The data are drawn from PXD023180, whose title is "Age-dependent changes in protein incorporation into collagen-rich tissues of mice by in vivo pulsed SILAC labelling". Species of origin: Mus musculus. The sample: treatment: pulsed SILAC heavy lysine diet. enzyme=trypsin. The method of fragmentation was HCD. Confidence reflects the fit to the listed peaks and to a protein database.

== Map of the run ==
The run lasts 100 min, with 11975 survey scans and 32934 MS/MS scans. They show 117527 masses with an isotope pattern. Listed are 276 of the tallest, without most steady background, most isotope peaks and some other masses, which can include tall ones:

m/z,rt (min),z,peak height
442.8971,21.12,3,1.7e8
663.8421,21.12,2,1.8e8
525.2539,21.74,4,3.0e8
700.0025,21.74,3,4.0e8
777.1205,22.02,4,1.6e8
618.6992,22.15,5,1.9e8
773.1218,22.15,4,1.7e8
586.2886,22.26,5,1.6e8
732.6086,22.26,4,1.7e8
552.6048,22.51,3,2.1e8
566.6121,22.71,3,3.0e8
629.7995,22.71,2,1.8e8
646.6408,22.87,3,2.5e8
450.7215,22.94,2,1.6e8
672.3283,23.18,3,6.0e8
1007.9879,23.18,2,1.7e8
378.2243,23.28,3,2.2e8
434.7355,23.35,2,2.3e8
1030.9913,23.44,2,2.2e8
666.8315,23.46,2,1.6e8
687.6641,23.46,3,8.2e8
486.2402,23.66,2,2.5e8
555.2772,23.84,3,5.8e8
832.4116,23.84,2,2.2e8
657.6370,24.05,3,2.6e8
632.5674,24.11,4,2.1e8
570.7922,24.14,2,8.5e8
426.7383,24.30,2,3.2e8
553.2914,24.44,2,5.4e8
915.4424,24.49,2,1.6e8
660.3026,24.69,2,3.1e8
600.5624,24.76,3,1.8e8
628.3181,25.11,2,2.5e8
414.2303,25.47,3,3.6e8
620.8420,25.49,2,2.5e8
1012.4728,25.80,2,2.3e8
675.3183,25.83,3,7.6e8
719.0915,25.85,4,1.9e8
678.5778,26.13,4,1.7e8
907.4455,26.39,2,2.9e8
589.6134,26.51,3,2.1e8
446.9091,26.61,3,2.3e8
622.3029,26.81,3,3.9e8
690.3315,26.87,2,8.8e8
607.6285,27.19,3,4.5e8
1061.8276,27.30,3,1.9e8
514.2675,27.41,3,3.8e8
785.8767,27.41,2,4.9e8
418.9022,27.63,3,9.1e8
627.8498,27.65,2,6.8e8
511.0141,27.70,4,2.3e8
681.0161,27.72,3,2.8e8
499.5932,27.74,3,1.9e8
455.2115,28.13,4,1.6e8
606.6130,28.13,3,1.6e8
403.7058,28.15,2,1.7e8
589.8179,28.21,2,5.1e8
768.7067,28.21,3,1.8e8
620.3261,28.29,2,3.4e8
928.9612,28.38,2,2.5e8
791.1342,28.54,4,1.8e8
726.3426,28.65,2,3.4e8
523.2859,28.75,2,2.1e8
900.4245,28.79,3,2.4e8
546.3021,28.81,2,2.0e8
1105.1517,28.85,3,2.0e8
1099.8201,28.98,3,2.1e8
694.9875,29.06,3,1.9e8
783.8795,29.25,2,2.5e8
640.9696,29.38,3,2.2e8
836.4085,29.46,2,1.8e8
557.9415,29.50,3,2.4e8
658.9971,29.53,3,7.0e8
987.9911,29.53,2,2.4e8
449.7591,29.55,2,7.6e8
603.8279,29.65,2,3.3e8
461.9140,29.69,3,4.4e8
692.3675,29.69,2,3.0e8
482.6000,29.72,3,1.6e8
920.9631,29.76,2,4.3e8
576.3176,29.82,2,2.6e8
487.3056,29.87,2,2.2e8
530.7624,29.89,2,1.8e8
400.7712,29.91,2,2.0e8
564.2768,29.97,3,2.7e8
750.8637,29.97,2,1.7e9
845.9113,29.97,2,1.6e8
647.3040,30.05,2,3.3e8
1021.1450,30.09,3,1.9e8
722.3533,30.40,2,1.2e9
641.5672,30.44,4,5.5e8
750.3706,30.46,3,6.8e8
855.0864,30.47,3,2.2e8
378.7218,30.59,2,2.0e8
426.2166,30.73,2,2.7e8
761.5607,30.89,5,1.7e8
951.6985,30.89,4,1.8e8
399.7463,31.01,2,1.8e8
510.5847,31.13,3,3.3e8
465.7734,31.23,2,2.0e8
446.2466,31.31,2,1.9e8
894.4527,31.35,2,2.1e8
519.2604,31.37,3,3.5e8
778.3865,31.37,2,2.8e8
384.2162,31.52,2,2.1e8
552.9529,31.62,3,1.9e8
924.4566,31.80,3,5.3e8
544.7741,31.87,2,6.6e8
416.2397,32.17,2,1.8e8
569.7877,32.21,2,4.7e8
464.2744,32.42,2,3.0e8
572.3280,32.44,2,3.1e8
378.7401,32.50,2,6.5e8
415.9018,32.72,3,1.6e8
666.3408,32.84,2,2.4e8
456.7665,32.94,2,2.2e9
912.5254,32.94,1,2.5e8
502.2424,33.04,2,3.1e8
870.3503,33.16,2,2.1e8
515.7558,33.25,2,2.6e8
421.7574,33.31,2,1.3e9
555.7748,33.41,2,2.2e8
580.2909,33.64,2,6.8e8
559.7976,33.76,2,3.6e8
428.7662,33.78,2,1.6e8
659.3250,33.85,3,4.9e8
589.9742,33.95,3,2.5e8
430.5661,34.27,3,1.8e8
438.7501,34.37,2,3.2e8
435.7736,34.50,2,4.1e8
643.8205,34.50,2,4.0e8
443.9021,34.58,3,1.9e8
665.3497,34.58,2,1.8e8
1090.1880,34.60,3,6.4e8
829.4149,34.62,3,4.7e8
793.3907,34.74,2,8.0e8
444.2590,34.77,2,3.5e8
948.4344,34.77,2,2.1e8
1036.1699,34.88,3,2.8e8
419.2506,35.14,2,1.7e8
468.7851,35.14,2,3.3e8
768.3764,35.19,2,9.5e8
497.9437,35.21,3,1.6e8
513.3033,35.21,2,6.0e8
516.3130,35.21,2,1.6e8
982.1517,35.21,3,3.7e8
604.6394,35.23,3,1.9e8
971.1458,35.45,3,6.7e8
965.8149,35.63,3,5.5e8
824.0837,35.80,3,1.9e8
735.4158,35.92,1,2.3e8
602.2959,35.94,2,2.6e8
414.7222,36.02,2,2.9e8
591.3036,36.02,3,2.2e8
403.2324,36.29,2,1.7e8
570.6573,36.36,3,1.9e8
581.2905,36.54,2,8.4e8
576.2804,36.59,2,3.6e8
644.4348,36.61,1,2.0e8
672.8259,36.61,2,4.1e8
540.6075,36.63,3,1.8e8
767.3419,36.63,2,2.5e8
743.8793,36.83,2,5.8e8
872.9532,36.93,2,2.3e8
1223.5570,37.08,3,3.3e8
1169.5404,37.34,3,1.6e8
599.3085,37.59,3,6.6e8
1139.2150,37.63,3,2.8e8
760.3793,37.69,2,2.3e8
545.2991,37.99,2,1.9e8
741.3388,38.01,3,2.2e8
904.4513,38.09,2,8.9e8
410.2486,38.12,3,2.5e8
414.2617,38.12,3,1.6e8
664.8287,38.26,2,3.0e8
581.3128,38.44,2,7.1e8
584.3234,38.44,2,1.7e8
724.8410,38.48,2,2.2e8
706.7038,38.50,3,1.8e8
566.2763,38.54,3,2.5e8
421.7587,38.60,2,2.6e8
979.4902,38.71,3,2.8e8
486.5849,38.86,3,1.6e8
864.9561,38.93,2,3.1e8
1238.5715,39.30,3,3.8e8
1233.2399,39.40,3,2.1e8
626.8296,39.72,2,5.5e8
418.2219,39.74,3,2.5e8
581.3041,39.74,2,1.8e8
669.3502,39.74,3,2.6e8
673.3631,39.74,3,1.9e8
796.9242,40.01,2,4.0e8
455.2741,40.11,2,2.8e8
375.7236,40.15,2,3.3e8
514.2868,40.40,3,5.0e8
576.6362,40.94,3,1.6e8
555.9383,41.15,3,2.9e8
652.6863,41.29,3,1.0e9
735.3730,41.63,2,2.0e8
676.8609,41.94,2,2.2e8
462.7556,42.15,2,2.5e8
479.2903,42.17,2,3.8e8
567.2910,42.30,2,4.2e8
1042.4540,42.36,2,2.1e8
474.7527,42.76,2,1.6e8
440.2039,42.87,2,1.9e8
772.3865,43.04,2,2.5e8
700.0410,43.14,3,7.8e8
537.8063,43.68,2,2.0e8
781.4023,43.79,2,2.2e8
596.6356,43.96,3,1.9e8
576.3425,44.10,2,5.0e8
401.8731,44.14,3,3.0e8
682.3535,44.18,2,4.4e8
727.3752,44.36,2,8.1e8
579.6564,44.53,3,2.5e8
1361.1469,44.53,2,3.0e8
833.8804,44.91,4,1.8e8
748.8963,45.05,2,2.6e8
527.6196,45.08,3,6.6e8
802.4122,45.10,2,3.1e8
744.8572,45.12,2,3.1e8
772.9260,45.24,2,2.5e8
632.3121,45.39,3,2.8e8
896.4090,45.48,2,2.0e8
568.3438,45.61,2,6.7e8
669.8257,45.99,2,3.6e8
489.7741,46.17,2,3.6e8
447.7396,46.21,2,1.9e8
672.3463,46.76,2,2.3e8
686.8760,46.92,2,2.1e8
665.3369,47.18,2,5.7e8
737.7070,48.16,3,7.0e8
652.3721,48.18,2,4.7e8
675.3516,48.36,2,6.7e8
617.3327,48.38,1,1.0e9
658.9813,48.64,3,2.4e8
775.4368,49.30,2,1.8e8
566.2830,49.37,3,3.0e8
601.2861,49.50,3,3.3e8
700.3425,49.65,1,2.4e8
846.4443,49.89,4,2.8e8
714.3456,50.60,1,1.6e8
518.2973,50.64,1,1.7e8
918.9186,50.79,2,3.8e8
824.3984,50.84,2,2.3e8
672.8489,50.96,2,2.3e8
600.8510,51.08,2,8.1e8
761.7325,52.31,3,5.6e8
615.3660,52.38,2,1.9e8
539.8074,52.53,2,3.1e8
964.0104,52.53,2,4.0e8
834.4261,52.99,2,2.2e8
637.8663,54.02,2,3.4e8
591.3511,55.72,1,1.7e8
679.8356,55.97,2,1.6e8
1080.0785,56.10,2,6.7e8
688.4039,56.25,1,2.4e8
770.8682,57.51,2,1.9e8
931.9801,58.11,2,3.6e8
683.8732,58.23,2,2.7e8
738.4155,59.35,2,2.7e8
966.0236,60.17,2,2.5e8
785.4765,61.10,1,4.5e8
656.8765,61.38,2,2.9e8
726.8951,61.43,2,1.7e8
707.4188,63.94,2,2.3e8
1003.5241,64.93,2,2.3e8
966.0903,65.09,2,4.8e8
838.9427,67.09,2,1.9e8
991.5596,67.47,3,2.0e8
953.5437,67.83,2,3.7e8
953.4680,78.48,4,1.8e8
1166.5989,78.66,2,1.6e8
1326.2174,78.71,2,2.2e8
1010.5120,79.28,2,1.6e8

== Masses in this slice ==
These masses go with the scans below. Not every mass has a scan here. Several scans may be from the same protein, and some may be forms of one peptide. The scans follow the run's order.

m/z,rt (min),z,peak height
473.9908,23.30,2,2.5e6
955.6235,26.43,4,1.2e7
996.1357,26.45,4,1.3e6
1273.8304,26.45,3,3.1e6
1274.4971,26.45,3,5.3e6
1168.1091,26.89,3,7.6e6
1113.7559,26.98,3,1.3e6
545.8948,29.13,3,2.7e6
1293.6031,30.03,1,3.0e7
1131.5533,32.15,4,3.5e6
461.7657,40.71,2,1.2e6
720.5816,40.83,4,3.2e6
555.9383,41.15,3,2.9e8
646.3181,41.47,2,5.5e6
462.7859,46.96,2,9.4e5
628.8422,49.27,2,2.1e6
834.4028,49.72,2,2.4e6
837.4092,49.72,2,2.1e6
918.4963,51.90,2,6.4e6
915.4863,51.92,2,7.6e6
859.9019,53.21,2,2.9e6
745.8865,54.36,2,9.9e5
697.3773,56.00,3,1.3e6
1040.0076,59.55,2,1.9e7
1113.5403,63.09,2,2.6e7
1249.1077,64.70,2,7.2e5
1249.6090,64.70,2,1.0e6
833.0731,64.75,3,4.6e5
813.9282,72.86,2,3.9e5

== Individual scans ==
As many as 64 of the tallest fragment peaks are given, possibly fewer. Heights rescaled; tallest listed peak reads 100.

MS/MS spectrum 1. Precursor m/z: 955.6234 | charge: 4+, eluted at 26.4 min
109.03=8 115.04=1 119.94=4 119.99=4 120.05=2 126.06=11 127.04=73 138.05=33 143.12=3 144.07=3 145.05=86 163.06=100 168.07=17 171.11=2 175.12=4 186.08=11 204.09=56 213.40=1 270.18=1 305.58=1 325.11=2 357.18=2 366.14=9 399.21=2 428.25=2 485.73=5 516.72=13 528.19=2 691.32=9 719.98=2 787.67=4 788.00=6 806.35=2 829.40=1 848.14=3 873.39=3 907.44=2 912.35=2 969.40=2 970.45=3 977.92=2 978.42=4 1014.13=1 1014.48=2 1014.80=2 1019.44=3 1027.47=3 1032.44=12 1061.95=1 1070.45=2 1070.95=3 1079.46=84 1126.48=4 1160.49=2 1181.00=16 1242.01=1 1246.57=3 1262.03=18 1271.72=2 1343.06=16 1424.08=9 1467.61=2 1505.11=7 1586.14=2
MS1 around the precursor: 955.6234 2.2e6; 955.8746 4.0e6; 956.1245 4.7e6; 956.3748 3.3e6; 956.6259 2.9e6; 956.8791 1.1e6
ID: YRC(+57.02)N(+1864.63)DTIPEDYESHR
Certainty: 90%
Alternative assignments: nothing close
Interpreted peaks: 175.12 = y1, 399.21 = y3, 691.32 = y5, 806.35 = y6, 1032.44 = y8, 516.72 = y8++, 1246.57 = y10, 138.05 = HexNAc fragment, 144.07 = HexNAc fragment, 168.07 = HexNAc-2H2O, 186.08 = HexNAc-H2O, 204.09 = HexNAc, 366.14 = HexHexNAc, 528.19 = Hex2HexNAc, 719.98 = Y1+++, 787.67 = Y2+++, 977.92 = Y0++, 1079.46 = Y1++, 1181.00 = Y2++, 1262.03 = Y3++, 1343.06 = Y4++, 1424.08 = Y5++, 788.00 = Y2+++ iso1, 978.42 = Y0++ iso1

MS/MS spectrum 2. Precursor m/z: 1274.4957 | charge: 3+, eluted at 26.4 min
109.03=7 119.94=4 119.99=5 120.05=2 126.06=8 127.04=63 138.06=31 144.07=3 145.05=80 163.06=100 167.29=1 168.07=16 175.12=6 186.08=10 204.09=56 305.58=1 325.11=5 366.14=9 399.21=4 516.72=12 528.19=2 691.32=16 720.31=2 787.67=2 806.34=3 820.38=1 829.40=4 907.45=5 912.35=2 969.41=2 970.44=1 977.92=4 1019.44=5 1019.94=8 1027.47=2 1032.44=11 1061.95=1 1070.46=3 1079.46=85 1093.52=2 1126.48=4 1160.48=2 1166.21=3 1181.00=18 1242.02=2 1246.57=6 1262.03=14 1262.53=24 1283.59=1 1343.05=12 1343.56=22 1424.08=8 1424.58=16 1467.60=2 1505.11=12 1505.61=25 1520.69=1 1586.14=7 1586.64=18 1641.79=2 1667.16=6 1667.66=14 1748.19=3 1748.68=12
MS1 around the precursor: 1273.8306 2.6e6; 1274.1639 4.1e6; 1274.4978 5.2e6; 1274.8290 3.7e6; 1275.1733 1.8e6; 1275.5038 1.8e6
ID: YRC(+57.02)N(+1864.63)DTIPEDYESHR selected as M+2
Certainty: 90%
Alternative assignments: nothing close
Interpreted peaks: 175.12 = y1, 399.21 = y3, 691.32 = y5, 806.34 = y6, 1032.44 = y8, 516.72 = y8++, 1246.57 = y10, 138.06 = HexNAc fragment, 144.07 = HexNAc fragment, 168.07 = HexNAc-2H2O, 186.08 = HexNAc-H2O, 204.09 = HexNAc, 366.14 = HexHexNAc, 528.19 = Hex2HexNAc, 787.67 = Y2+++, 977.92 = Y0++, 1079.46 = Y1++, 1181.00 = Y2++, 1262.03 = Y3++, 1343.05 = Y4++, 1424.08 = Y5++, 1262.53 = Y3++ iso1, 1343.56 = Y4++ iso1, 1424.58 = Y5++ iso1

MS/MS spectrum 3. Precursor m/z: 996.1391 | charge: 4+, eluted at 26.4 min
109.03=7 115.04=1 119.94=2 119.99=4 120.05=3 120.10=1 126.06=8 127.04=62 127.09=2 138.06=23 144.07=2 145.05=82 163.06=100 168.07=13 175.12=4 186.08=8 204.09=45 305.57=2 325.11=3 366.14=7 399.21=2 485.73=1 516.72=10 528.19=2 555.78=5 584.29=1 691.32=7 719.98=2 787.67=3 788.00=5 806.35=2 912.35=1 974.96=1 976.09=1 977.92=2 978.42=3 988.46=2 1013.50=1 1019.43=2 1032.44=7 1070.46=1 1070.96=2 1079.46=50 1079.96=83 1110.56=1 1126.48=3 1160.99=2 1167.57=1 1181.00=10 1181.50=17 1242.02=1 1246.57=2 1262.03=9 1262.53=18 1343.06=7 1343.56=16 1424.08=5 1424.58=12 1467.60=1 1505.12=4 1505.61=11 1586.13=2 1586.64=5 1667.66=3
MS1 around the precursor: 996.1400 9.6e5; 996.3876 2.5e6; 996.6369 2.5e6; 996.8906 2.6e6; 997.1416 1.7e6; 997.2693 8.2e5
ID: YRC(+57.02)N(+2026.69)DTIPEDYESHR
Certainty: 90%
Alternative assignments: nothing close
Interpreted peaks: 175.12 = y1, 399.21 = y3, 691.32 = y5, 806.35 = y6, 1032.44 = y8, 516.72 = y8++, 1246.57 = y10, 138.06 = HexNAc fragment, 144.07 = HexNAc fragment, 168.07 = HexNAc-2H2O, 186.08 = HexNAc-H2O, 204.09 = HexNAc, 366.14 = HexHexNAc, 528.19 = Hex2HexNAc, 719.98 = Y1+++, 787.67 = Y2+++, 977.92 = Y0++, 1079.46 = Y1++, 1181.00 = Y2++, 1262.03 = Y3++, 1343.06 = Y4++, 1424.08 = Y5++, 788.00 = Y2+++ iso1, 978.42 = Y0++ iso1, 1079.96 = Y1++ iso1, 1181.50 = Y2++ iso1, 1262.53 = Y3++ iso1, 1343.56 = Y4++ iso1, 1424.58 = Y5++ iso1

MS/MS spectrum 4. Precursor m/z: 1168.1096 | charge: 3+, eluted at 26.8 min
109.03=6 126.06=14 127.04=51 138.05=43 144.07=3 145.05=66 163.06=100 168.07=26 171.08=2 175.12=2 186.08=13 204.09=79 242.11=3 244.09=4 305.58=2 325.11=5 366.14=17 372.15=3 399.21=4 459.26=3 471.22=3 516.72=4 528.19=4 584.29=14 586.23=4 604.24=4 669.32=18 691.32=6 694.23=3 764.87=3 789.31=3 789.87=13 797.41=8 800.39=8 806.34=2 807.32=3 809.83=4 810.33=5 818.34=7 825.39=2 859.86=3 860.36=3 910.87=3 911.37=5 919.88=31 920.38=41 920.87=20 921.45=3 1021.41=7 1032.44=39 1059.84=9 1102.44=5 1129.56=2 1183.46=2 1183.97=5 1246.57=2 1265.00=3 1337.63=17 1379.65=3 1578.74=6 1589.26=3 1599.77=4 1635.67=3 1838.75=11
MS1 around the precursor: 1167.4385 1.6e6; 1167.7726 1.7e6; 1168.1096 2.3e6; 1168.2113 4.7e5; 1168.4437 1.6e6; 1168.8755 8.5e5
ID: C(+57.02)N(+1864.63)DTIPEDYESHR selected as M+2
Certainty: 90%
Alternative assignments: nothing close
Interpreted peaks: 175.12 = y1, 399.21 = y3, 691.32 = y5, 806.34 = y6, 1032.44 = y8, 516.72 = y8++, 1246.57 = y10, 604.24 = b5, 789.31 = y6-NH3, 586.23 = b5-H2O, 138.05 = HexNAc fragment, 144.07 = HexNAc fragment, 168.07 = HexNAc-2H2O, 186.08 = HexNAc-H2O, 204.09 = HexNAc, 366.14 = HexHexNAc, 528.19 = Hex2HexNAc, 818.34 = Y0++, 919.88 = Y1++, 1021.41 = Y2++, 1102.44 = Y3++, 1183.46 = Y4++, 1635.67 = Y0, 1838.75 = Y1, 920.38 = Y1++ iso1, 1183.97 = Y4++ iso1

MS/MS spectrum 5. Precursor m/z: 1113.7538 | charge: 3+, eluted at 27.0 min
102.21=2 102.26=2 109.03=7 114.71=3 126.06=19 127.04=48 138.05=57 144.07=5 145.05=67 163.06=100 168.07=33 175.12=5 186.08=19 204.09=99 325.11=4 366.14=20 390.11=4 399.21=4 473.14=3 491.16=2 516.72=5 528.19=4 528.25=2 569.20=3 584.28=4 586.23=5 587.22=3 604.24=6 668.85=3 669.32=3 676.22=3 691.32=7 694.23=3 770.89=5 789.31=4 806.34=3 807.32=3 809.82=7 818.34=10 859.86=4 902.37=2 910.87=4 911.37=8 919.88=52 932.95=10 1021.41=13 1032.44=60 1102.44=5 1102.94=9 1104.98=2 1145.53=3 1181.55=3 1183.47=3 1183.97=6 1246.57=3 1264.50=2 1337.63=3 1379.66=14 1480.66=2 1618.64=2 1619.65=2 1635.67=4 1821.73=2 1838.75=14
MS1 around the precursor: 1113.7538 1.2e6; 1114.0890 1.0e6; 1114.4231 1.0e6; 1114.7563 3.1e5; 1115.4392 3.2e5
ID: C(+57.02)N(+1702.58)DTIPEDYESHR selected as M+1
Certainty: 90%
Alternative assignments: nothing close
Interpreted peaks: 175.12 = y1, 399.21 = y3, 528.25 = y4, 691.32 = y5, 806.34 = y6, 1032.44 = y8, 516.72 = y8++, 1145.53 = y9, 1246.57 = y10, 390.11 = b3, 491.16 = b4, 604.24 = b5, 789.31 = y6-NH3, 473.14 = b4-H2O, 586.23 = b5-H2O, 587.22 = b5-NH3, 138.05 = HexNAc fragment, 144.07 = HexNAc fragment, 168.07 = HexNAc-2H2O, 186.08 = HexNAc-H2O, 204.09 = HexNAc, 366.14 = HexHexNAc, 528.19 = Hex2HexNAc, 818.34 = Y0++, 919.88 = Y1++, 1021.41 = Y2++, 1102.44 = Y3++, 1183.47 = Y4++, 1264.50 = Y5++, 1635.67 = Y0, 1838.75 = Y1, 1102.94 = Y3++ iso1, 1183.97 = Y4++ iso1

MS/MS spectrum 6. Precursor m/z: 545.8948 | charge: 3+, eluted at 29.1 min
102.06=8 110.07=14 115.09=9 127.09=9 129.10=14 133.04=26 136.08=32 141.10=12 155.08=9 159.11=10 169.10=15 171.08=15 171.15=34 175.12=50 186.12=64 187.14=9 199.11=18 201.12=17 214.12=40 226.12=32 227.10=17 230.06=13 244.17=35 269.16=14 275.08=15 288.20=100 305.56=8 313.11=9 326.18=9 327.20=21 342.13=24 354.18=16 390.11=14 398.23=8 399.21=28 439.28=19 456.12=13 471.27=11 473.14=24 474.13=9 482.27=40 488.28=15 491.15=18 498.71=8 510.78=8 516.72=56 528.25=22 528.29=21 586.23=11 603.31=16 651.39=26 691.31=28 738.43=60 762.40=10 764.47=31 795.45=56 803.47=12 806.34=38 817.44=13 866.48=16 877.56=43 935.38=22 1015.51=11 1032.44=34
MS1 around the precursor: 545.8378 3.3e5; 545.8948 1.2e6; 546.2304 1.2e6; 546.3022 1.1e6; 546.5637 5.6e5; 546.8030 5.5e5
ID: C(+57.02)NDTIPEDYESHR
Certainty: 99%
Alternative assignments: nothing close
Interpreted peaks: 175.12 = y1, 399.21 = y3, 528.25 = y4, 691.31 = y5, 806.34 = y6, 935.38 = y7, 1032.44 = y8, 516.72 = y8++, 275.08 = b2, 390.11 = b3, 491.15 = b4, 473.14 = b4-H2O, 474.13 = b4-NH3, 586.23 = b5-H2O, 133.04 = a1, 342.13 = int. PED, 102.06 = Imm-E, 110.07 = Imm-H, 136.08 = Imm-Y

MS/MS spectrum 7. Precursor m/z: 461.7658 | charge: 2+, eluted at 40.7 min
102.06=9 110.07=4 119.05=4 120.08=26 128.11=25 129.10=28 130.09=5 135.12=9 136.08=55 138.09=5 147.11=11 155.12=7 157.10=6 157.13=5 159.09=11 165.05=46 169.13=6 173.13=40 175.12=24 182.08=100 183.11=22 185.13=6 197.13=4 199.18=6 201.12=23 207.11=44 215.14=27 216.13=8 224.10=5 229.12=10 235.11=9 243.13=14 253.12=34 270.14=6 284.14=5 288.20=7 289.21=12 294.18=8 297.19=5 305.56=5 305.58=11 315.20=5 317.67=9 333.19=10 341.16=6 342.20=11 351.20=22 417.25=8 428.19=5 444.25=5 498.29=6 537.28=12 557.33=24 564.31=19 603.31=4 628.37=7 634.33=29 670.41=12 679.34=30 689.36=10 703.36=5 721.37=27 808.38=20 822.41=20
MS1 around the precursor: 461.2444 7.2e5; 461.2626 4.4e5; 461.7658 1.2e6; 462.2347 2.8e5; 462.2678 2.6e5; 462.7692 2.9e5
ID: SKVELIAY
Certainty: 99%
Alternative assignments: nothing close
Interpreted peaks: 182.08 = y1, 253.12 = y2, 216.13 = b2, 315.20 = b3, 444.25 = b4, 557.33 = b5, 670.41 = b6, 235.11 = y2-H2O, 297.19 = b3-H2O, 342.20 = int. VEL, 102.06 = Imm-E, 136.08 = Imm-Y

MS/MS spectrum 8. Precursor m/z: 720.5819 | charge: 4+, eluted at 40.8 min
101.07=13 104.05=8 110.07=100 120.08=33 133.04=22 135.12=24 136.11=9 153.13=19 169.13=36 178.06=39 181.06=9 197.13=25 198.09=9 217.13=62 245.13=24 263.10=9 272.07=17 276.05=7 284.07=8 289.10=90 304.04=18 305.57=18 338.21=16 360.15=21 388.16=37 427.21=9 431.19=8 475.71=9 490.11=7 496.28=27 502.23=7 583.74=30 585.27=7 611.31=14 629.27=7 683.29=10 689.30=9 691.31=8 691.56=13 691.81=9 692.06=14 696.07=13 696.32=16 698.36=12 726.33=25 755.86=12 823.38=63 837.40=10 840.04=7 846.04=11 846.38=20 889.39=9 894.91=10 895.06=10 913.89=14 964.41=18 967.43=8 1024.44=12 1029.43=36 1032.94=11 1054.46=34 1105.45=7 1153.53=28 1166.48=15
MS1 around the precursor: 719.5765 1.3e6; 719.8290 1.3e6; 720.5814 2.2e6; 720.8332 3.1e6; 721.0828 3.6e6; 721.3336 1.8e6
ID: VPFDAATLHTSTAMAAQHGMDDDGTGQK(+6.02)
Certainty: 90%
Alternative assignments: nothing close
Interpreted peaks: 153.13 = y1, 338.21 = y3, 496.28 = y5, 611.31 = y6, 1029.43 = y10, 1166.48 = y11, 583.74 = y11++, 683.29 = y13++, 913.89 = y18++, 964.41 = y19++, 1032.94 = y20++, 846.04 = y25+++, 895.06 = y26+++, 197.13 = b2, 135.12 = y1-H2O, 136.11 = y1-NH3, 1024.44 = y20-NH3++, 169.13 = a2, 431.19 = int. PFDA, 502.23 = int. PFDAA, 101.07 = Imm-Q, 104.05 = Imm-M, 110.07 = Imm-H, 120.08 = Imm-F, 846.38 = y25+++ iso1

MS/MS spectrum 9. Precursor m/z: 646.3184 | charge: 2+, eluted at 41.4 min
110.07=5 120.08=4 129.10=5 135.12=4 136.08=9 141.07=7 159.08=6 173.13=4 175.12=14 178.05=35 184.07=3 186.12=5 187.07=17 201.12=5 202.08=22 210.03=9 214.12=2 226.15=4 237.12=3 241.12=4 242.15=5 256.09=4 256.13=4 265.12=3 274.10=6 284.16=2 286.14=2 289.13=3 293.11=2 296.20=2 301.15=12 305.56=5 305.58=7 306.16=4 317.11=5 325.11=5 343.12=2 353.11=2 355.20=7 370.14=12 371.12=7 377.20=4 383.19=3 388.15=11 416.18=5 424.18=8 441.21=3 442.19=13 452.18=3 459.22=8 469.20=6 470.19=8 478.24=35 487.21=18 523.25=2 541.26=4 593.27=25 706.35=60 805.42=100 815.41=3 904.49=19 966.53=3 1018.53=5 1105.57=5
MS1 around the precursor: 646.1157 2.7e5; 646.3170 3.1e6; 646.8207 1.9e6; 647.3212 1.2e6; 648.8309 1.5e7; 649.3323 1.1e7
ID: ADSNVVLDTAMR
Certainty: 99%
Alternative assignments: nothing close
Interpreted peaks: 175.12 = y1, 306.16 = y2, 377.20 = y3, 478.24 = y4, 593.27 = y5, 706.35 = y6, 805.42 = y7, 904.49 = y8, 1018.53 = y9, 1105.57 = y10, 187.07 = b2, 274.10 = b3, 388.15 = b4, 487.21 = b5, 289.13 = y2-NH3, 256.09 = b3-H2O, 370.14 = b4-H2O, 371.12 = b4-NH3, 469.20 = b5-H2O, 470.19 = b5-NH3, 159.08 = a2, 459.22 = a5, 184.07 = int. SN-H2O, 186.12 = int. NV-CO, 202.08 = int. SN, 214.12 = int. NV, 301.15 = int. SNV, 317.11 = int. DSN, 416.18 = int. DSNV

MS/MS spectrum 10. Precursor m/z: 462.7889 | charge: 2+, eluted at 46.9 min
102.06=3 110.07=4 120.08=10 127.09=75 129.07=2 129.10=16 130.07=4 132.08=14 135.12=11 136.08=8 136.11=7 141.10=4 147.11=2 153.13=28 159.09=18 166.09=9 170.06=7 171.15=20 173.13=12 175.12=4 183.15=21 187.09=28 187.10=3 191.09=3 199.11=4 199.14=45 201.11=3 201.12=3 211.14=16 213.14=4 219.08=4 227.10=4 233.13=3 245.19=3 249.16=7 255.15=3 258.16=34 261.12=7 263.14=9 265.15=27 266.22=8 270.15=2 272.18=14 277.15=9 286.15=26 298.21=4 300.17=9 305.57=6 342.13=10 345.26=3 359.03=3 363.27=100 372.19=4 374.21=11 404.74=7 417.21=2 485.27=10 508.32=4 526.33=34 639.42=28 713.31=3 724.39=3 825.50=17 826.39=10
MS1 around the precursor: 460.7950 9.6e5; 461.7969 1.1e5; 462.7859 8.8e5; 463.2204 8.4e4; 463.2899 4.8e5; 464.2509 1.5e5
ID: VWIYPIK(+6.02)
Certainty: 90%
Alternative assignments: nothing close
Interpreted peaks: 153.13 = y1, 266.22 = y2, 363.27 = y3, 526.33 = y4, 639.42 = y5, 825.50 = y6, 286.15 = b2, 135.12 = y1-H2O, 136.11 = y1-NH3, 345.26 = y3-H2O, 508.32 = y4-H2O, 404.74 = y6-NH3++, 258.16 = a2, 374.21 = int. IYP, 136.08 = Imm-Y, 159.09 = Imm-W

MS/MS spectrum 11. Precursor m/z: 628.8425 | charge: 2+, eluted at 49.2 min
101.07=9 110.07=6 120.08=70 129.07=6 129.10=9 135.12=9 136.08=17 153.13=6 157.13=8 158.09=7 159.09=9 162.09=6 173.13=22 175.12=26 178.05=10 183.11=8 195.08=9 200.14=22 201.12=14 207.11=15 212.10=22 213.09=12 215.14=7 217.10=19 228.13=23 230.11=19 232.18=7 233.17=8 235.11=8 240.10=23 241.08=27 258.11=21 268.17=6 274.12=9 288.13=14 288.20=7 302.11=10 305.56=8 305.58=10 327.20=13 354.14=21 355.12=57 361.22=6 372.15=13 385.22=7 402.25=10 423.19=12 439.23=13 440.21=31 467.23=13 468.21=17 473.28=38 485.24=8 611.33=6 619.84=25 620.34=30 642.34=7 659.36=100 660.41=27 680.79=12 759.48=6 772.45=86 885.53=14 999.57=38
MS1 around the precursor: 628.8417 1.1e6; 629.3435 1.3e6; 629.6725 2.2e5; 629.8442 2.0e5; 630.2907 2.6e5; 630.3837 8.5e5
ID: QENIIWANLR
Certainty: 99%
Alternative assignments: nothing close
Interpreted peaks: 175.12 = y1, 288.20 = y2, 402.25 = y3, 473.28 = y4, 659.36 = y5, 772.45 = y6, 885.53 = y7, 999.57 = y8, 258.11 = b2, 372.15 = b3, 485.24 = b4, 158.09 = y1-NH3, 385.22 = y3-NH3, 642.34 = y5-NH3, 240.10 = b2-H2O, 241.08 = b2-NH3, 354.14 = b3-H2O, 355.12 = b3-NH3, 467.23 = b4-H2O, 468.21 = b4-NH3, 101.07 = a1, 230.11 = a2, 619.84 = p-H2O++, 200.14 = int. NI-CO, 228.13 = int. NI, 159.09 = Imm-W, 620.34 = p-H2O++ iso1

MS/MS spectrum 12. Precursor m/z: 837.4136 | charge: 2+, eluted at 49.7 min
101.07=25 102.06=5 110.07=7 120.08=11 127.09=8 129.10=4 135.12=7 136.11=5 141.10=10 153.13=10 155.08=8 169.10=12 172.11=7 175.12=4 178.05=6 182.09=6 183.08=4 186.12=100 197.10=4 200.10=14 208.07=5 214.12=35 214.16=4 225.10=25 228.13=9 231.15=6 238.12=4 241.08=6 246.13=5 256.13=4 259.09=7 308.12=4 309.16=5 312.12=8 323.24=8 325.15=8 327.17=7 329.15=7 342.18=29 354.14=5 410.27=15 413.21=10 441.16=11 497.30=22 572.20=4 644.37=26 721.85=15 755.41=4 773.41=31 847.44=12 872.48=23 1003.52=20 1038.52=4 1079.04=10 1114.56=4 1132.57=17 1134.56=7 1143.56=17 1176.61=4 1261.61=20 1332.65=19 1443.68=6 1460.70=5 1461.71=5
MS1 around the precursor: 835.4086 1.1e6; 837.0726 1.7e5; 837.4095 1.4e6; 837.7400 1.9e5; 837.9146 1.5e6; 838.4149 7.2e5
ID: NVQAEEMVEFSSGLK(+6.02)
Certainty: 99%
Alternative assignments: nothing close
Interpreted peaks: 153.13 = y1, 323.24 = y3, 410.27 = y4, 497.30 = y5, 644.37 = y6, 773.41 = y7, 872.48 = y8, 1003.52 = y9, 1132.57 = y10, 1261.61 = y11, 1332.65 = y12, 1460.70 = y13, 214.12 = b2, 342.18 = b3, 413.21 = b4, 135.12 = y1-H2O, 136.11 = y1-NH3, 755.41 = y7-H2O, 1114.56 = y10-H2O, 1443.68 = y13-NH3, 721.85 = y13-H2O++, 325.15 = b3-NH3, 186.12 = a2, 172.11 = int. QA-CO, 200.10 = int. QA, 228.13 = int. VQ, 241.08 = int. EE-H2O, 259.09 = int. EE, 329.15 = int. QAE, 101.07 = Imm-Q, 102.06 = Imm-E, 120.08 = Imm-F, 1461.71 = y13 iso1

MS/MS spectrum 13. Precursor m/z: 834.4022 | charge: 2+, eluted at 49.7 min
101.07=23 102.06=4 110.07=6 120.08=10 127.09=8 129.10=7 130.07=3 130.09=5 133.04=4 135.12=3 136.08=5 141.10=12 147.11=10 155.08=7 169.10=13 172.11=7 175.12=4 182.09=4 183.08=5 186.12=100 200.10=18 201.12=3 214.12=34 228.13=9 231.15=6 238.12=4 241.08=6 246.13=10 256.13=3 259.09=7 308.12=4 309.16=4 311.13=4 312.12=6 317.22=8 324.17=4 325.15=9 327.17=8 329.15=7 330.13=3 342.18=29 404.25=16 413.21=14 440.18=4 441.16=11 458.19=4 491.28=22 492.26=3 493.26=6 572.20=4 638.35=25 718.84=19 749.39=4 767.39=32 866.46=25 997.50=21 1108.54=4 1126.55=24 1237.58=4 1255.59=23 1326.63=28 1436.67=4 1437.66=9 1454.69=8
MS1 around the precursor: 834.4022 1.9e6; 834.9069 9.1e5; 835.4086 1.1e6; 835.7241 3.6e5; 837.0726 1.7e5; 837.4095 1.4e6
Against scan 12, the neutral mass is about 6.02 Da lighter. The peaks in common include scan 12's b2, b3 and b4. Moved by the same mass: that scan's y1 to 147.11, y3 to 317.22, y4 to 404.25, y5 to 491.28, y6 to 638.35.
ID: NVQAEEMVEFSSGLK
Certainty: 99%
Alternative assignments: nothing close
Interpreted peaks: 147.11 = y1, 317.22 = y3, 404.25 = y4, 491.28 = y5, 638.35 = y6, 767.39 = y7, 866.46 = y8, 997.50 = y9, 1126.55 = y10, 1255.59 = y11, 1326.63 = y12, 1454.69 = y13, 214.12 = b2, 342.18 = b3, 413.21 = b4, 129.10 = y1-H2O, 130.09 = y1-NH3, 749.39 = y7-H2O, 1108.54 = y10-H2O, 1237.58 = y11-H2O, 1436.67 = y13-H2O, 1437.66 = y13-NH3, 718.84 = y13-H2O++, 324.17 = b3-H2O, 325.15 = b3-NH3, 186.12 = a2, 172.11 = int. QA-CO, 200.10 = int. QA, 228.13 = int. VQ, 241.08 = int. EE-H2O, 259.09 = int. EE, 311.13 = int. QAE-H2O, 312.12 = int. AEE-H2O, 329.15 = int. QAE, 330.13 = int. AEE, 458.19 = int. QAEE, 101.07 = Imm-Q, 102.06 = Imm-E, 120.08 = Imm-F

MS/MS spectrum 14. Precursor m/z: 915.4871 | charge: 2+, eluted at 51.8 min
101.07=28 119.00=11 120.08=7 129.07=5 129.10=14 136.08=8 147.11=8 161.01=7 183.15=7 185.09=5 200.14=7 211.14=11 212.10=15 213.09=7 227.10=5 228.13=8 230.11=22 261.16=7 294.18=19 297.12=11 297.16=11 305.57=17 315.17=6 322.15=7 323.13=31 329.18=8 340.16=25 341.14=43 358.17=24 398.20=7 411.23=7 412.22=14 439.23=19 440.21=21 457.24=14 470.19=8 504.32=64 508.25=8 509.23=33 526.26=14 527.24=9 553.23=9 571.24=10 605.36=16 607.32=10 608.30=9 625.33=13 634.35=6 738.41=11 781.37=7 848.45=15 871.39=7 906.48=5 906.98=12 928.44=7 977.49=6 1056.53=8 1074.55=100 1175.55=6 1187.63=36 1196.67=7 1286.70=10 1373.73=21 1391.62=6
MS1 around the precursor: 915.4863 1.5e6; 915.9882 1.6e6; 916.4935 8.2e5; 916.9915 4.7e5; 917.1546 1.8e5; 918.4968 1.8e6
ID: QTQVSVLPEGGETPLFK
Certainty: 99%
Alternative assignments: nothing close
Interpreted peaks: 147.11 = y1, 294.18 = y2, 504.32 = y4, 605.36 = y5, 848.45 = y8, 977.49 = y9, 1074.55 = y10, 1187.63 = y11, 1286.70 = y12, 1373.73 = y13, 230.11 = b2, 358.17 = b3, 457.24 = b4, 129.10 = y1-H2O, 1056.53 = y10-H2O, 212.10 = b2-H2O, 213.09 = b2-NH3, 340.16 = b3-H2O, 341.14 = b3-NH3, 439.23 = b4-H2O, 440.21 = b4-NH3, 526.26 = b5-H2O, 527.24 = b5-NH3, 625.33 = b6-H2O, 738.41 = b7-H2O, 101.07 = a1, 906.48 = p-H2O++, 183.15 = int. LP-CO, 200.14 = int. QV-CO, 211.14 = int. LP, 227.10 = int. PE, 228.13 = int. QV, 297.16 = int. QVS-H2O, 315.17 = int. QVS, 329.18 = int. TQV, 470.19 = int. PEGGE, 571.24 = int. PEGGET, 120.08 = Imm-F

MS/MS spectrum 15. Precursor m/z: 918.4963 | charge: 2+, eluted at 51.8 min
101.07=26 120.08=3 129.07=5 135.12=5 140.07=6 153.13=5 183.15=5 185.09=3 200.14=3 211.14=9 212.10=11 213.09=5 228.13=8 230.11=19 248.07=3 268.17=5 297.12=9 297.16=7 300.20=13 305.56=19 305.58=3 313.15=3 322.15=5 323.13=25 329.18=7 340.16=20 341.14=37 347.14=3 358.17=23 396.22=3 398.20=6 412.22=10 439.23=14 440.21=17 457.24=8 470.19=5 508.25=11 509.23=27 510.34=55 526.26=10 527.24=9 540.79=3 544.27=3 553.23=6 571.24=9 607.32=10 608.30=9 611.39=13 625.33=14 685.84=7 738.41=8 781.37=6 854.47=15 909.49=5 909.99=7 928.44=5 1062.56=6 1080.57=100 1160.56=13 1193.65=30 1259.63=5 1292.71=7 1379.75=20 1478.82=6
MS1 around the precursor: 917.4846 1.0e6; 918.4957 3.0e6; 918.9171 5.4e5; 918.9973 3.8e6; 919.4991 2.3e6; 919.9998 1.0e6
Compared with scan 14, this peptide measures about 6.02 Da heavier. Recurring here: scan 14's b2, b3 and b4. Shifted by that mass: that scan's y1 to 153.13, y2 to 300.20, y4 to 510.34, y5 to 611.39, y8 to 854.47.
ID: QTQVSVLPEGGETPLFK(+6.02)
Certainty: 99%
Alternative assignments: nothing close
Interpreted peaks: 153.13 = y1, 300.20 = y2, 510.34 = y4, 611.39 = y5, 854.47 = y8, 1080.57 = y10, 540.79 = y10++, 1193.65 = y11, 1292.71 = y12, 1379.75 = y13, 1478.82 = y14, 230.11 = b2, 358.17 = b3, 457.24 = b4, 544.27 = b5, 135.12 = y1-H2O, 1062.56 = y10-H2O, 212.10 = b2-H2O, 213.09 = b2-NH3, 340.16 = b3-H2O, 341.14 = b3-NH3, 439.23 = b4-H2O, 440.21 = b4-NH3, 526.26 = b5-H2O, 527.24 = b5-NH3, 625.33 = b6-H2O, 738.41 = b7-H2O, 101.07 = a1, 909.49 = p-H2O++, 183.15 = int. LP-CO, 200.14 = int. QV-CO, 211.14 = int. LP, 228.13 = int. QV, 329.18 = int. TQV, 470.19 = int. PEGGE, 571.24 = int. PEGGET, 120.08 = Imm-F, 909.99 = p-H2O++ iso1

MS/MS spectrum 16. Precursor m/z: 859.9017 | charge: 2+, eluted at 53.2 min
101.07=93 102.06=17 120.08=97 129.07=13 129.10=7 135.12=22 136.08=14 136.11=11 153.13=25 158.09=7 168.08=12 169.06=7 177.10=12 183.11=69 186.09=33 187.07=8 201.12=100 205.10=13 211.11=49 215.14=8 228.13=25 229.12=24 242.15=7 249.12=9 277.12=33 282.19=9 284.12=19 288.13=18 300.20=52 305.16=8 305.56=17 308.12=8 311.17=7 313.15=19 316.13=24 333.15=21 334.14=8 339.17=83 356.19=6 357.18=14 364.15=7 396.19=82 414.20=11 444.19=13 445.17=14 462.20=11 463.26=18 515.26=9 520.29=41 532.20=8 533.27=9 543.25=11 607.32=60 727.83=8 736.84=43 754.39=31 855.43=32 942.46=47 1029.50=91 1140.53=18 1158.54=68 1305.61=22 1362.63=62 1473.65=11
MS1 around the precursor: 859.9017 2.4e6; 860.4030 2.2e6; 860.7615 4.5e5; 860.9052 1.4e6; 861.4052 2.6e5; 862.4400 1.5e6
ID: EVQGFESSTFSGYFK(+6.02)
Certainty: 99%
Alternative assignments: nothing close
Interpreted peaks: 153.13 = y1, 300.20 = y2, 463.26 = y3, 520.29 = y4, 607.32 = y5, 754.39 = y6, 855.43 = y7, 942.46 = y8, 1029.50 = y9, 1158.54 = y10, 1305.61 = y11, 1362.63 = y12, 229.12 = b2, 357.18 = b3, 414.20 = b4, 135.12 = y1-H2O, 136.11 = y1-NH3, 282.19 = y2-H2O, 1140.53 = y10-H2O, 1473.65 = y13-NH3, 736.84 = y13-H2O++, 211.11 = b2-H2O, 339.17 = b3-H2O, 396.19 = b4-H2O, 543.25 = b5-H2O, 102.06 = a1, 201.12 = a2, 158.09 = int. QG-CO, 177.10 = int. GF-CO, 186.09 = int. QG, 205.10 = int. GF, 228.13 = int. VQ, 249.12 = int. TF, 277.12 = int. FE, 308.12 = int. SGY, 316.13 = int. GFE-H2O, 333.15 = int. QGF, 334.14 = int. GFE, 364.15 = int. FES, 462.20 = int. QGFE, 101.07 = Imm-Q, 120.08 = Imm-F, 136.08 = Imm-Y

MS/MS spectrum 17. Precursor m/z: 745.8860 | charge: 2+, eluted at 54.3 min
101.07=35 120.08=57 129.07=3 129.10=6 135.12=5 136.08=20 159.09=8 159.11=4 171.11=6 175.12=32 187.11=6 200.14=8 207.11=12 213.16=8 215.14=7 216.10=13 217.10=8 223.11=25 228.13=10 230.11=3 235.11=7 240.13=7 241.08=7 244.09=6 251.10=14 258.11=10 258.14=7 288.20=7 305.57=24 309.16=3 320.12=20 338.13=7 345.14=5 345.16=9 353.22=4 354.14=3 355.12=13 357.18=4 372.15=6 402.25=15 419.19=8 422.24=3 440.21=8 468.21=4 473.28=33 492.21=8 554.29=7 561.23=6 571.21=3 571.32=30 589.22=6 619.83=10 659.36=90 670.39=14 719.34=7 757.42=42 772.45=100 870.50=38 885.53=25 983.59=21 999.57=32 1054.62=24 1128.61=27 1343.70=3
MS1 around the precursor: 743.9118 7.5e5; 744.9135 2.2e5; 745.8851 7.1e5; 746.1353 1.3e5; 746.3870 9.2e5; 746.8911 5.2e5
Against scan 11, the neutral mass is about 234.09 Da heavier. Shared peaks include scan 11's y1, y2, y3, y4, y5, y6, y7 and y8. Shifted by that mass: that scan's b2 to 492.21 (b4 here), b4 to 719.34 (b6 here).
ID: FSQENIIWANLR
Certainty: 90%
Alternative assignments: nothing close
Interpreted peaks: 175.12 = y1, 288.20 = y2, 402.25 = y3, 473.28 = y4, 659.36 = y5, 772.45 = y6, 885.53 = y7, 999.57 = y8, 1128.61 = y9, 1343.70 = y11, 235.11 = b2, 492.21 = b4, 719.34 = b6, 619.83 = y10-H2O++, 217.10 = b2-H2O, 345.16 = b3-H2O, 589.22 = b5-NH3, 207.11 = a2, 200.14 = int. NI-CO, 216.10 = int. SQ, 228.13 = int. NI, 230.11 = int. QE-CO, 244.09 = int. EN, 258.11 = int. QE, 345.14 = int. SQE, 354.14 = int. QEN-H2O, 357.18 = int. ENI, 372.15 = int. QEN, 101.07 = Imm-Q, 120.08 = Imm-F, 159.09 = Imm-W

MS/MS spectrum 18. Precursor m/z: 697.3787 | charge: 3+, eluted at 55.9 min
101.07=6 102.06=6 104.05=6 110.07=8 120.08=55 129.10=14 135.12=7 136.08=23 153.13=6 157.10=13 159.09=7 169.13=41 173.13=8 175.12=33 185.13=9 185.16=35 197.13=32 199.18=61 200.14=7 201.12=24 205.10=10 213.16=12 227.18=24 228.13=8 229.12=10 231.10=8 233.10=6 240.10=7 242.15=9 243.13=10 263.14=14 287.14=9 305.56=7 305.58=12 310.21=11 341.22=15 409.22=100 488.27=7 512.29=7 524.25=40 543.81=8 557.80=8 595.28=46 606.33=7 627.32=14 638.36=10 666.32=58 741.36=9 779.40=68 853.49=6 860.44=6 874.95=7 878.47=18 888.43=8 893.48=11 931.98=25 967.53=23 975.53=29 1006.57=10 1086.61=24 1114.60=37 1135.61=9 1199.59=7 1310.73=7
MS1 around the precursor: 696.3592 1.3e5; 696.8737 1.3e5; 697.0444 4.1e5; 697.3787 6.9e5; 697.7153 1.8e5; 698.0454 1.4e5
ID: unassigned

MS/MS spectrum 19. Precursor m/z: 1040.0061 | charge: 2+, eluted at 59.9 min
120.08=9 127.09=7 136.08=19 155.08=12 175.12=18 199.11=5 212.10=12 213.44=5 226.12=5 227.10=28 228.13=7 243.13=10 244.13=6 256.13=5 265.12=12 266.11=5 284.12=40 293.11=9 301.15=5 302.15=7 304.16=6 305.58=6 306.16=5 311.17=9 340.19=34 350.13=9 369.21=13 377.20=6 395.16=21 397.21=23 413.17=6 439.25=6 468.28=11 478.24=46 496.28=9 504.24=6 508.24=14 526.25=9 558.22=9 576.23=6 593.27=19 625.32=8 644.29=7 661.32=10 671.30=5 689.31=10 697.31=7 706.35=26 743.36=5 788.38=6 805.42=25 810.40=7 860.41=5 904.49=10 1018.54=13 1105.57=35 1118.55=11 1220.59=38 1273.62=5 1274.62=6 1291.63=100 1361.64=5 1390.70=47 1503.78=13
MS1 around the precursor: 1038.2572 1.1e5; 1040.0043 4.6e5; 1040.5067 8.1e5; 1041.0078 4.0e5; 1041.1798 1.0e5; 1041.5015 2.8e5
Compared with scan 9, the neutral mass is about 787.38 Da heavier. Recurring here: that scan's y3, y4, y5, y6, y7, y8, y9 and y10.
ID: YEGPELVADSNVVLDTAMR
Certainty: 99%
Alternative assignments: nothing close
Interpreted peaks: 175.12 = y1, 306.16 = y2, 377.20 = y3, 478.24 = y4, 593.27 = y5, 706.35 = y6, 805.42 = y7, 904.49 = y8, 1018.54 = y9, 1105.57 = y10, 1220.59 = y11, 1291.63 = y12, 1390.70 = y13, 1503.78 = y14, 293.11 = b2, 350.13 = b3, 576.23 = b5, 689.31 = b6, 788.38 = b7, 1273.62 = y12-H2O, 558.22 = b5-H2O, 671.30 = b6-H2O, 265.12 = a2, 661.32 = a6, 127.09 = int. GP-CO, 155.08 = int. GP, 199.11 = int. PE-CO, 227.10 = int. PE, 243.13 = int. EL, 266.11 = int. EGP-H2O, 284.12 = int. EGP, 301.15 = int. SNV, 340.19 = int. PEL, 397.21 = int. GPEL, 413.17 = int. EGPE, 439.25 = int. PELV, 625.32 = int. PELVAD, 136.08 = Imm-Y, 1274.62 = y12-H2O iso1

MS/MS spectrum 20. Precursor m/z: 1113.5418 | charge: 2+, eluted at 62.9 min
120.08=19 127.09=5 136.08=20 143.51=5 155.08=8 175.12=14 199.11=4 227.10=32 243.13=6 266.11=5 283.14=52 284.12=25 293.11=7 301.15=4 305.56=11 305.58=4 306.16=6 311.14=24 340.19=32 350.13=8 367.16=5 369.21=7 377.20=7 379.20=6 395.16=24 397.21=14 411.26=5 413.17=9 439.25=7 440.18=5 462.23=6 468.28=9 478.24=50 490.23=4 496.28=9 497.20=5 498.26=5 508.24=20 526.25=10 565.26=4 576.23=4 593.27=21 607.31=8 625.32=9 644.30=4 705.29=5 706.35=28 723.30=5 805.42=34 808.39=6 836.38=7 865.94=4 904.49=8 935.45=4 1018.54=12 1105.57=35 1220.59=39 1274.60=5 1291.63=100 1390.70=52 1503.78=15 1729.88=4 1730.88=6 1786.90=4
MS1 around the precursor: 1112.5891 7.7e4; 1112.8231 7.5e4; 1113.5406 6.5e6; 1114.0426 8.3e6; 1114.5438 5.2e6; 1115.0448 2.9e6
Against scan 19, the neutral mass is about 147.07 Da heavier. Shared peaks include scan 19's y7, y8, y9, y10, y11, y12, y13 and y14. Shifted by that mass: that scan's b2 to 440.18 (b3 here), b3 to 497.20 (b4 here), b5 to 723.30 (b6 here), b6 to 836.38 (b7 here), b7 to 935.45 (b8 here).
ID: FYEGPELVADSNVVLDTAMR
Certainty: 99%
Alternative assignments: nothing close
Interpreted peaks: 175.12 = y1, 306.16 = y2, 377.20 = y3, 478.24 = y4, 593.27 = y5, 706.35 = y6, 805.42 = y7, 904.49 = y8, 1018.54 = y9, 1105.57 = y10, 1220.59 = y11, 1291.63 = y12, 1390.70 = y13, 1503.78 = y14, 1729.88 = y16, 1786.90 = y17, 311.14 = b2, 440.18 = b3, 497.20 = b4, 723.30 = b6, 836.38 = b7, 935.45 = b8, 1274.60 = y12-NH3, 705.29 = b6-H2O, 283.14 = a2, 808.39 = a7, 127.09 = int. GP-CO, 155.08 = int. GP, 199.11 = int. PE-CO, 227.10 = int. PE, 243.13 = int. EL, 266.11 = int. EGP-H2O, 284.12 = int. EGP, 293.11 = int. YE, 301.15 = int. SNV, 340.19 = int. PEL, 350.13 = int. YEG, 397.21 = int. GPEL, 413.17 = int. EGPE, 439.25 = int. PELV, 625.32 = int. PELVAD, 120.08 = Imm-F, 136.08 = Imm-Y, 1730.88 = y16 iso1

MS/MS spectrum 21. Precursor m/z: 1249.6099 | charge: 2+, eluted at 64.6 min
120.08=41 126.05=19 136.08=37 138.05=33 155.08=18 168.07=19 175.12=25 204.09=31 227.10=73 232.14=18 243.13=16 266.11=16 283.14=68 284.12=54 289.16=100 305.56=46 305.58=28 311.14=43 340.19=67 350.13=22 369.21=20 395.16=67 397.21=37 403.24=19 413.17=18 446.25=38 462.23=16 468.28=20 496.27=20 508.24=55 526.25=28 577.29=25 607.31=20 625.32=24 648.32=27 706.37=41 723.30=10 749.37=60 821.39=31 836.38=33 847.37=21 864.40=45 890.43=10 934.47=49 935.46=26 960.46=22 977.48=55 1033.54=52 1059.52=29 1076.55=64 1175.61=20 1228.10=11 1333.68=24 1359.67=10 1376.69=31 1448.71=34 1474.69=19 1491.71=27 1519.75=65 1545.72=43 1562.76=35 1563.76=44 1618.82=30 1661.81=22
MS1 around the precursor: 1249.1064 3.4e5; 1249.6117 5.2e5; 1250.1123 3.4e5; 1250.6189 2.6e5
ID: FYEGPELVADSN(+0.98)VVLDTAMRGGR selected as M+1
Certainty: 90%
Alternative assignments: nothing close
Interpreted peaks: 175.12 = y1, 232.14 = y2, 289.16 = y3, 1376.69 = y13, 1491.71 = y14, 1562.76 = y15, 1661.81 = y16, 311.14 = b2, 723.30 = b6, 836.38 = b7, 935.46 = b8, 1359.67 = y13-NH3, 1474.69 = y14-NH3, 1545.72 = y15-NH3, 283.14 = a2, 266.11 = int. EGP-H2O, 284.12 = int. EGP, 340.19 = int. PEL, 350.13 = int. YEG, 397.21 = int. GPEL, 413.17 = int. EGPE, 625.32 = int. PELVAD, 120.08 = Imm-F, 136.08 = Imm-Y, 1563.76 = y15 iso1

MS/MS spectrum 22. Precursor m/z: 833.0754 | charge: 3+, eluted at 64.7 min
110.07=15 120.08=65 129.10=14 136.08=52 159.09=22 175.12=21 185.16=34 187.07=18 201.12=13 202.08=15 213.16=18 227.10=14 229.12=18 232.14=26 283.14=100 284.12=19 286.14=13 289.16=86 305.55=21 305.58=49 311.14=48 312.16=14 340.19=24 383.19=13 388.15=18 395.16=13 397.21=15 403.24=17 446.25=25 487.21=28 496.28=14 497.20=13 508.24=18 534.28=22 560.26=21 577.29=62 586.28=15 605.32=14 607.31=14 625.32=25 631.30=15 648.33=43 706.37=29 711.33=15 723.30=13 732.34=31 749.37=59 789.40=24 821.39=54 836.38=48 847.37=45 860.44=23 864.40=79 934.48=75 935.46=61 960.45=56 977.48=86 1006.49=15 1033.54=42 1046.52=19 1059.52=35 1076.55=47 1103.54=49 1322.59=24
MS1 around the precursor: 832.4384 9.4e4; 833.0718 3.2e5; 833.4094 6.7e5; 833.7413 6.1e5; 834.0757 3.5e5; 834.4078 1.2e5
Relative to scan 20, the neutral mass is about 271.14 Da heavier. Recurring here: that scan's b2, b4, b6, b7, b8 and y1. Moved by the same mass: that scan's y2 to 577.29 (y5 here), y3 to 648.33 (y6 here), y4 to 749.37 (y7 here), y5 to 864.40 (y8 here), y6 to 977.48 (y9 here).
ID: FYEGPELVADSNVVLDTAMR(+0.98)GGR
Certainty: 90%
Alternative assignments: nothing close
Interpreted peaks: 175.12 = y1, 232.14 = y2, 289.16 = y3, 446.25 = y4, 577.29 = y5, 648.33 = y6, 749.37 = y7, 864.40 = y8, 977.48 = y9, 1076.55 = y10, 311.14 = b2, 497.20 = b4, 723.30 = b6, 836.38 = b7, 935.46 = b8, 1006.49 = b9, 1322.59 = b12, 560.26 = y5-NH3, 631.30 = y6-NH3, 732.34 = y7-NH3, 847.37 = y8-NH3, 960.45 = y9-NH3, 1059.52 = y10-NH3, 283.14 = a2, 185.16 = int. LV-CO, 187.07 = int. EG, 201.12 = int. LD-CO, 202.08 = int. SN, 213.16 = int. LV, 227.10 = int. PE, 229.12 = int. LD, 284.12 = int. EGP, 286.14 = int. VAD, 340.19 = int. PEL, 388.15 = int. ADSN, 397.21 = int. GPEL, 625.32 = int. PELVAD, 120.08 = Imm-F, 136.08 = Imm-Y

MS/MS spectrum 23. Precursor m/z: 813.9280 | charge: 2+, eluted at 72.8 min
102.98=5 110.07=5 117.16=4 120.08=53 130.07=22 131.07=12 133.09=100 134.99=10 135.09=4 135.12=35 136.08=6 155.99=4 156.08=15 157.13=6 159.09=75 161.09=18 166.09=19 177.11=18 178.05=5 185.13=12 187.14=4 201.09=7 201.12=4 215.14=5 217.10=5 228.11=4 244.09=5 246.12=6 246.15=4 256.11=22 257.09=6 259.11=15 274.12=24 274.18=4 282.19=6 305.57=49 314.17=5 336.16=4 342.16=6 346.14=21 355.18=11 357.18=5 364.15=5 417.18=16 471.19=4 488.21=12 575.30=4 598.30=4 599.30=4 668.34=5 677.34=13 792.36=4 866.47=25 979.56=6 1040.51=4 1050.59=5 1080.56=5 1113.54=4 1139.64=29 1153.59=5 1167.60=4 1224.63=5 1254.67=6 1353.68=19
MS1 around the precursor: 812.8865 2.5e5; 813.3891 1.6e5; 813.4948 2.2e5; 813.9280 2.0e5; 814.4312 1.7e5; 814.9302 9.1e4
ID: WSVDPLDRALAELAA
Certainty: 99%
Alternative assignments: nothing close
Interpreted peaks: 161.09 = y2, 274.18 = y3, 1139.64 = y11, 1254.67 = y12, 274.12 = b2, 488.21 = b4, 1040.51 = b9, 1224.63 = b11, 1353.68 = b12, 677.34 = b12++, 256.11 = b2-H2O, 355.18 = b3-H2O, 668.34 = b12-H2O++, 246.12 = a2, 314.17 = int. LAE, 159.09 = Imm-W

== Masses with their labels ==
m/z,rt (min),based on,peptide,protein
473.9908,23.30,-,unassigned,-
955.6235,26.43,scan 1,YRC(+57.02)N(+1864.63)DTIPEDYESHR,Comp
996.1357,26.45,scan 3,YRC(+57.02)N(+2026.69)DTIPEDYESHR,Comp
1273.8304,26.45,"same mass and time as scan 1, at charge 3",YRC(+57.02)N(+1864.63)DTIPEDYESHR,Comp
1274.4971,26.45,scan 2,YRC(+57.02)N(+1864.63)DTIPEDYESHR selected as M+2,Comp
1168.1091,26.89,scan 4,C(+57.02)N(+1864.63)DTIPEDYESHR selected as M+2,Comp
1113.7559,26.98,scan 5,C(+57.02)N(+1702.58)DTIPEDYESHR selected as M+1,Comp
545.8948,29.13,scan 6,C(+57.02)NDTIPEDYESHR,Comp
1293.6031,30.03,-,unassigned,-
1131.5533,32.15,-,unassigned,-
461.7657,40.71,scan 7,SKVELIAY,Mecp2
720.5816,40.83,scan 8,VPFDAATLHTSTAMAAQHGMDDDGTGQK(+6.02),Gsn
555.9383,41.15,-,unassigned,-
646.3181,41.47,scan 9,ADSNVVLDTAMR,Comp
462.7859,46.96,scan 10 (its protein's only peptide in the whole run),VWIYPIK(+6.02),Mtarc2 (rests on one peptide)
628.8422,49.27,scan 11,QENIIWANLR,Comp
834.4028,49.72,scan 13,NVQAEEMVEFSSGLK,Atp5f1a
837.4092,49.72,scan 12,NVQAEEMVEFSSGLK(+6.02),Atp5f1a
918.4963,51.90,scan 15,QTQVSVLPEGGETPLFK(+6.02),Gsn
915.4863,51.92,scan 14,QTQVSVLPEGGETPLFK,Gsn
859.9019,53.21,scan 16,EVQGFESSTFSGYFK(+6.02),Gsn
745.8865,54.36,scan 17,FSQENIIWANLR,Comp
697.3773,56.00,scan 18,unassigned,-
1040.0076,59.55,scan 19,YEGPELVADSNVVLDTAMR,Comp
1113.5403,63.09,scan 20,FYEGPELVADSNVVLDTAMR,Comp
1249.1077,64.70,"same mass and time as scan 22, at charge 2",FYEGPELVADSNVVLDTAMR(+0.98)GGR,Comp
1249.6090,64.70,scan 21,FYEGPELVADSN(+0.98)VVLDTAMRGGR selected as M+1,Comp
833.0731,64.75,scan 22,FYEGPELVADSNVVLDTAMR(+0.98)GGR,Comp
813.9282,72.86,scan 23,WSVDPLDRALAELAA,Gsn

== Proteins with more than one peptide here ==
- Scans 1, 2, 3, 4, 5, 6, 9, 11, 17, 19, 20, 21 and 22: 8 peptides of Cartilage oligomeric matrix protein (Comp, Q9R0G6). These scans cover residues 697-719 and 725-751 of its 755 residues.
- Scans 8, 14, 15, 16 and 23: 4 peptides of Gelsolin (Gsn, P13020). These scans cover residues 146-160, 372-388, 418-445 and 766-780 of its 780 residues.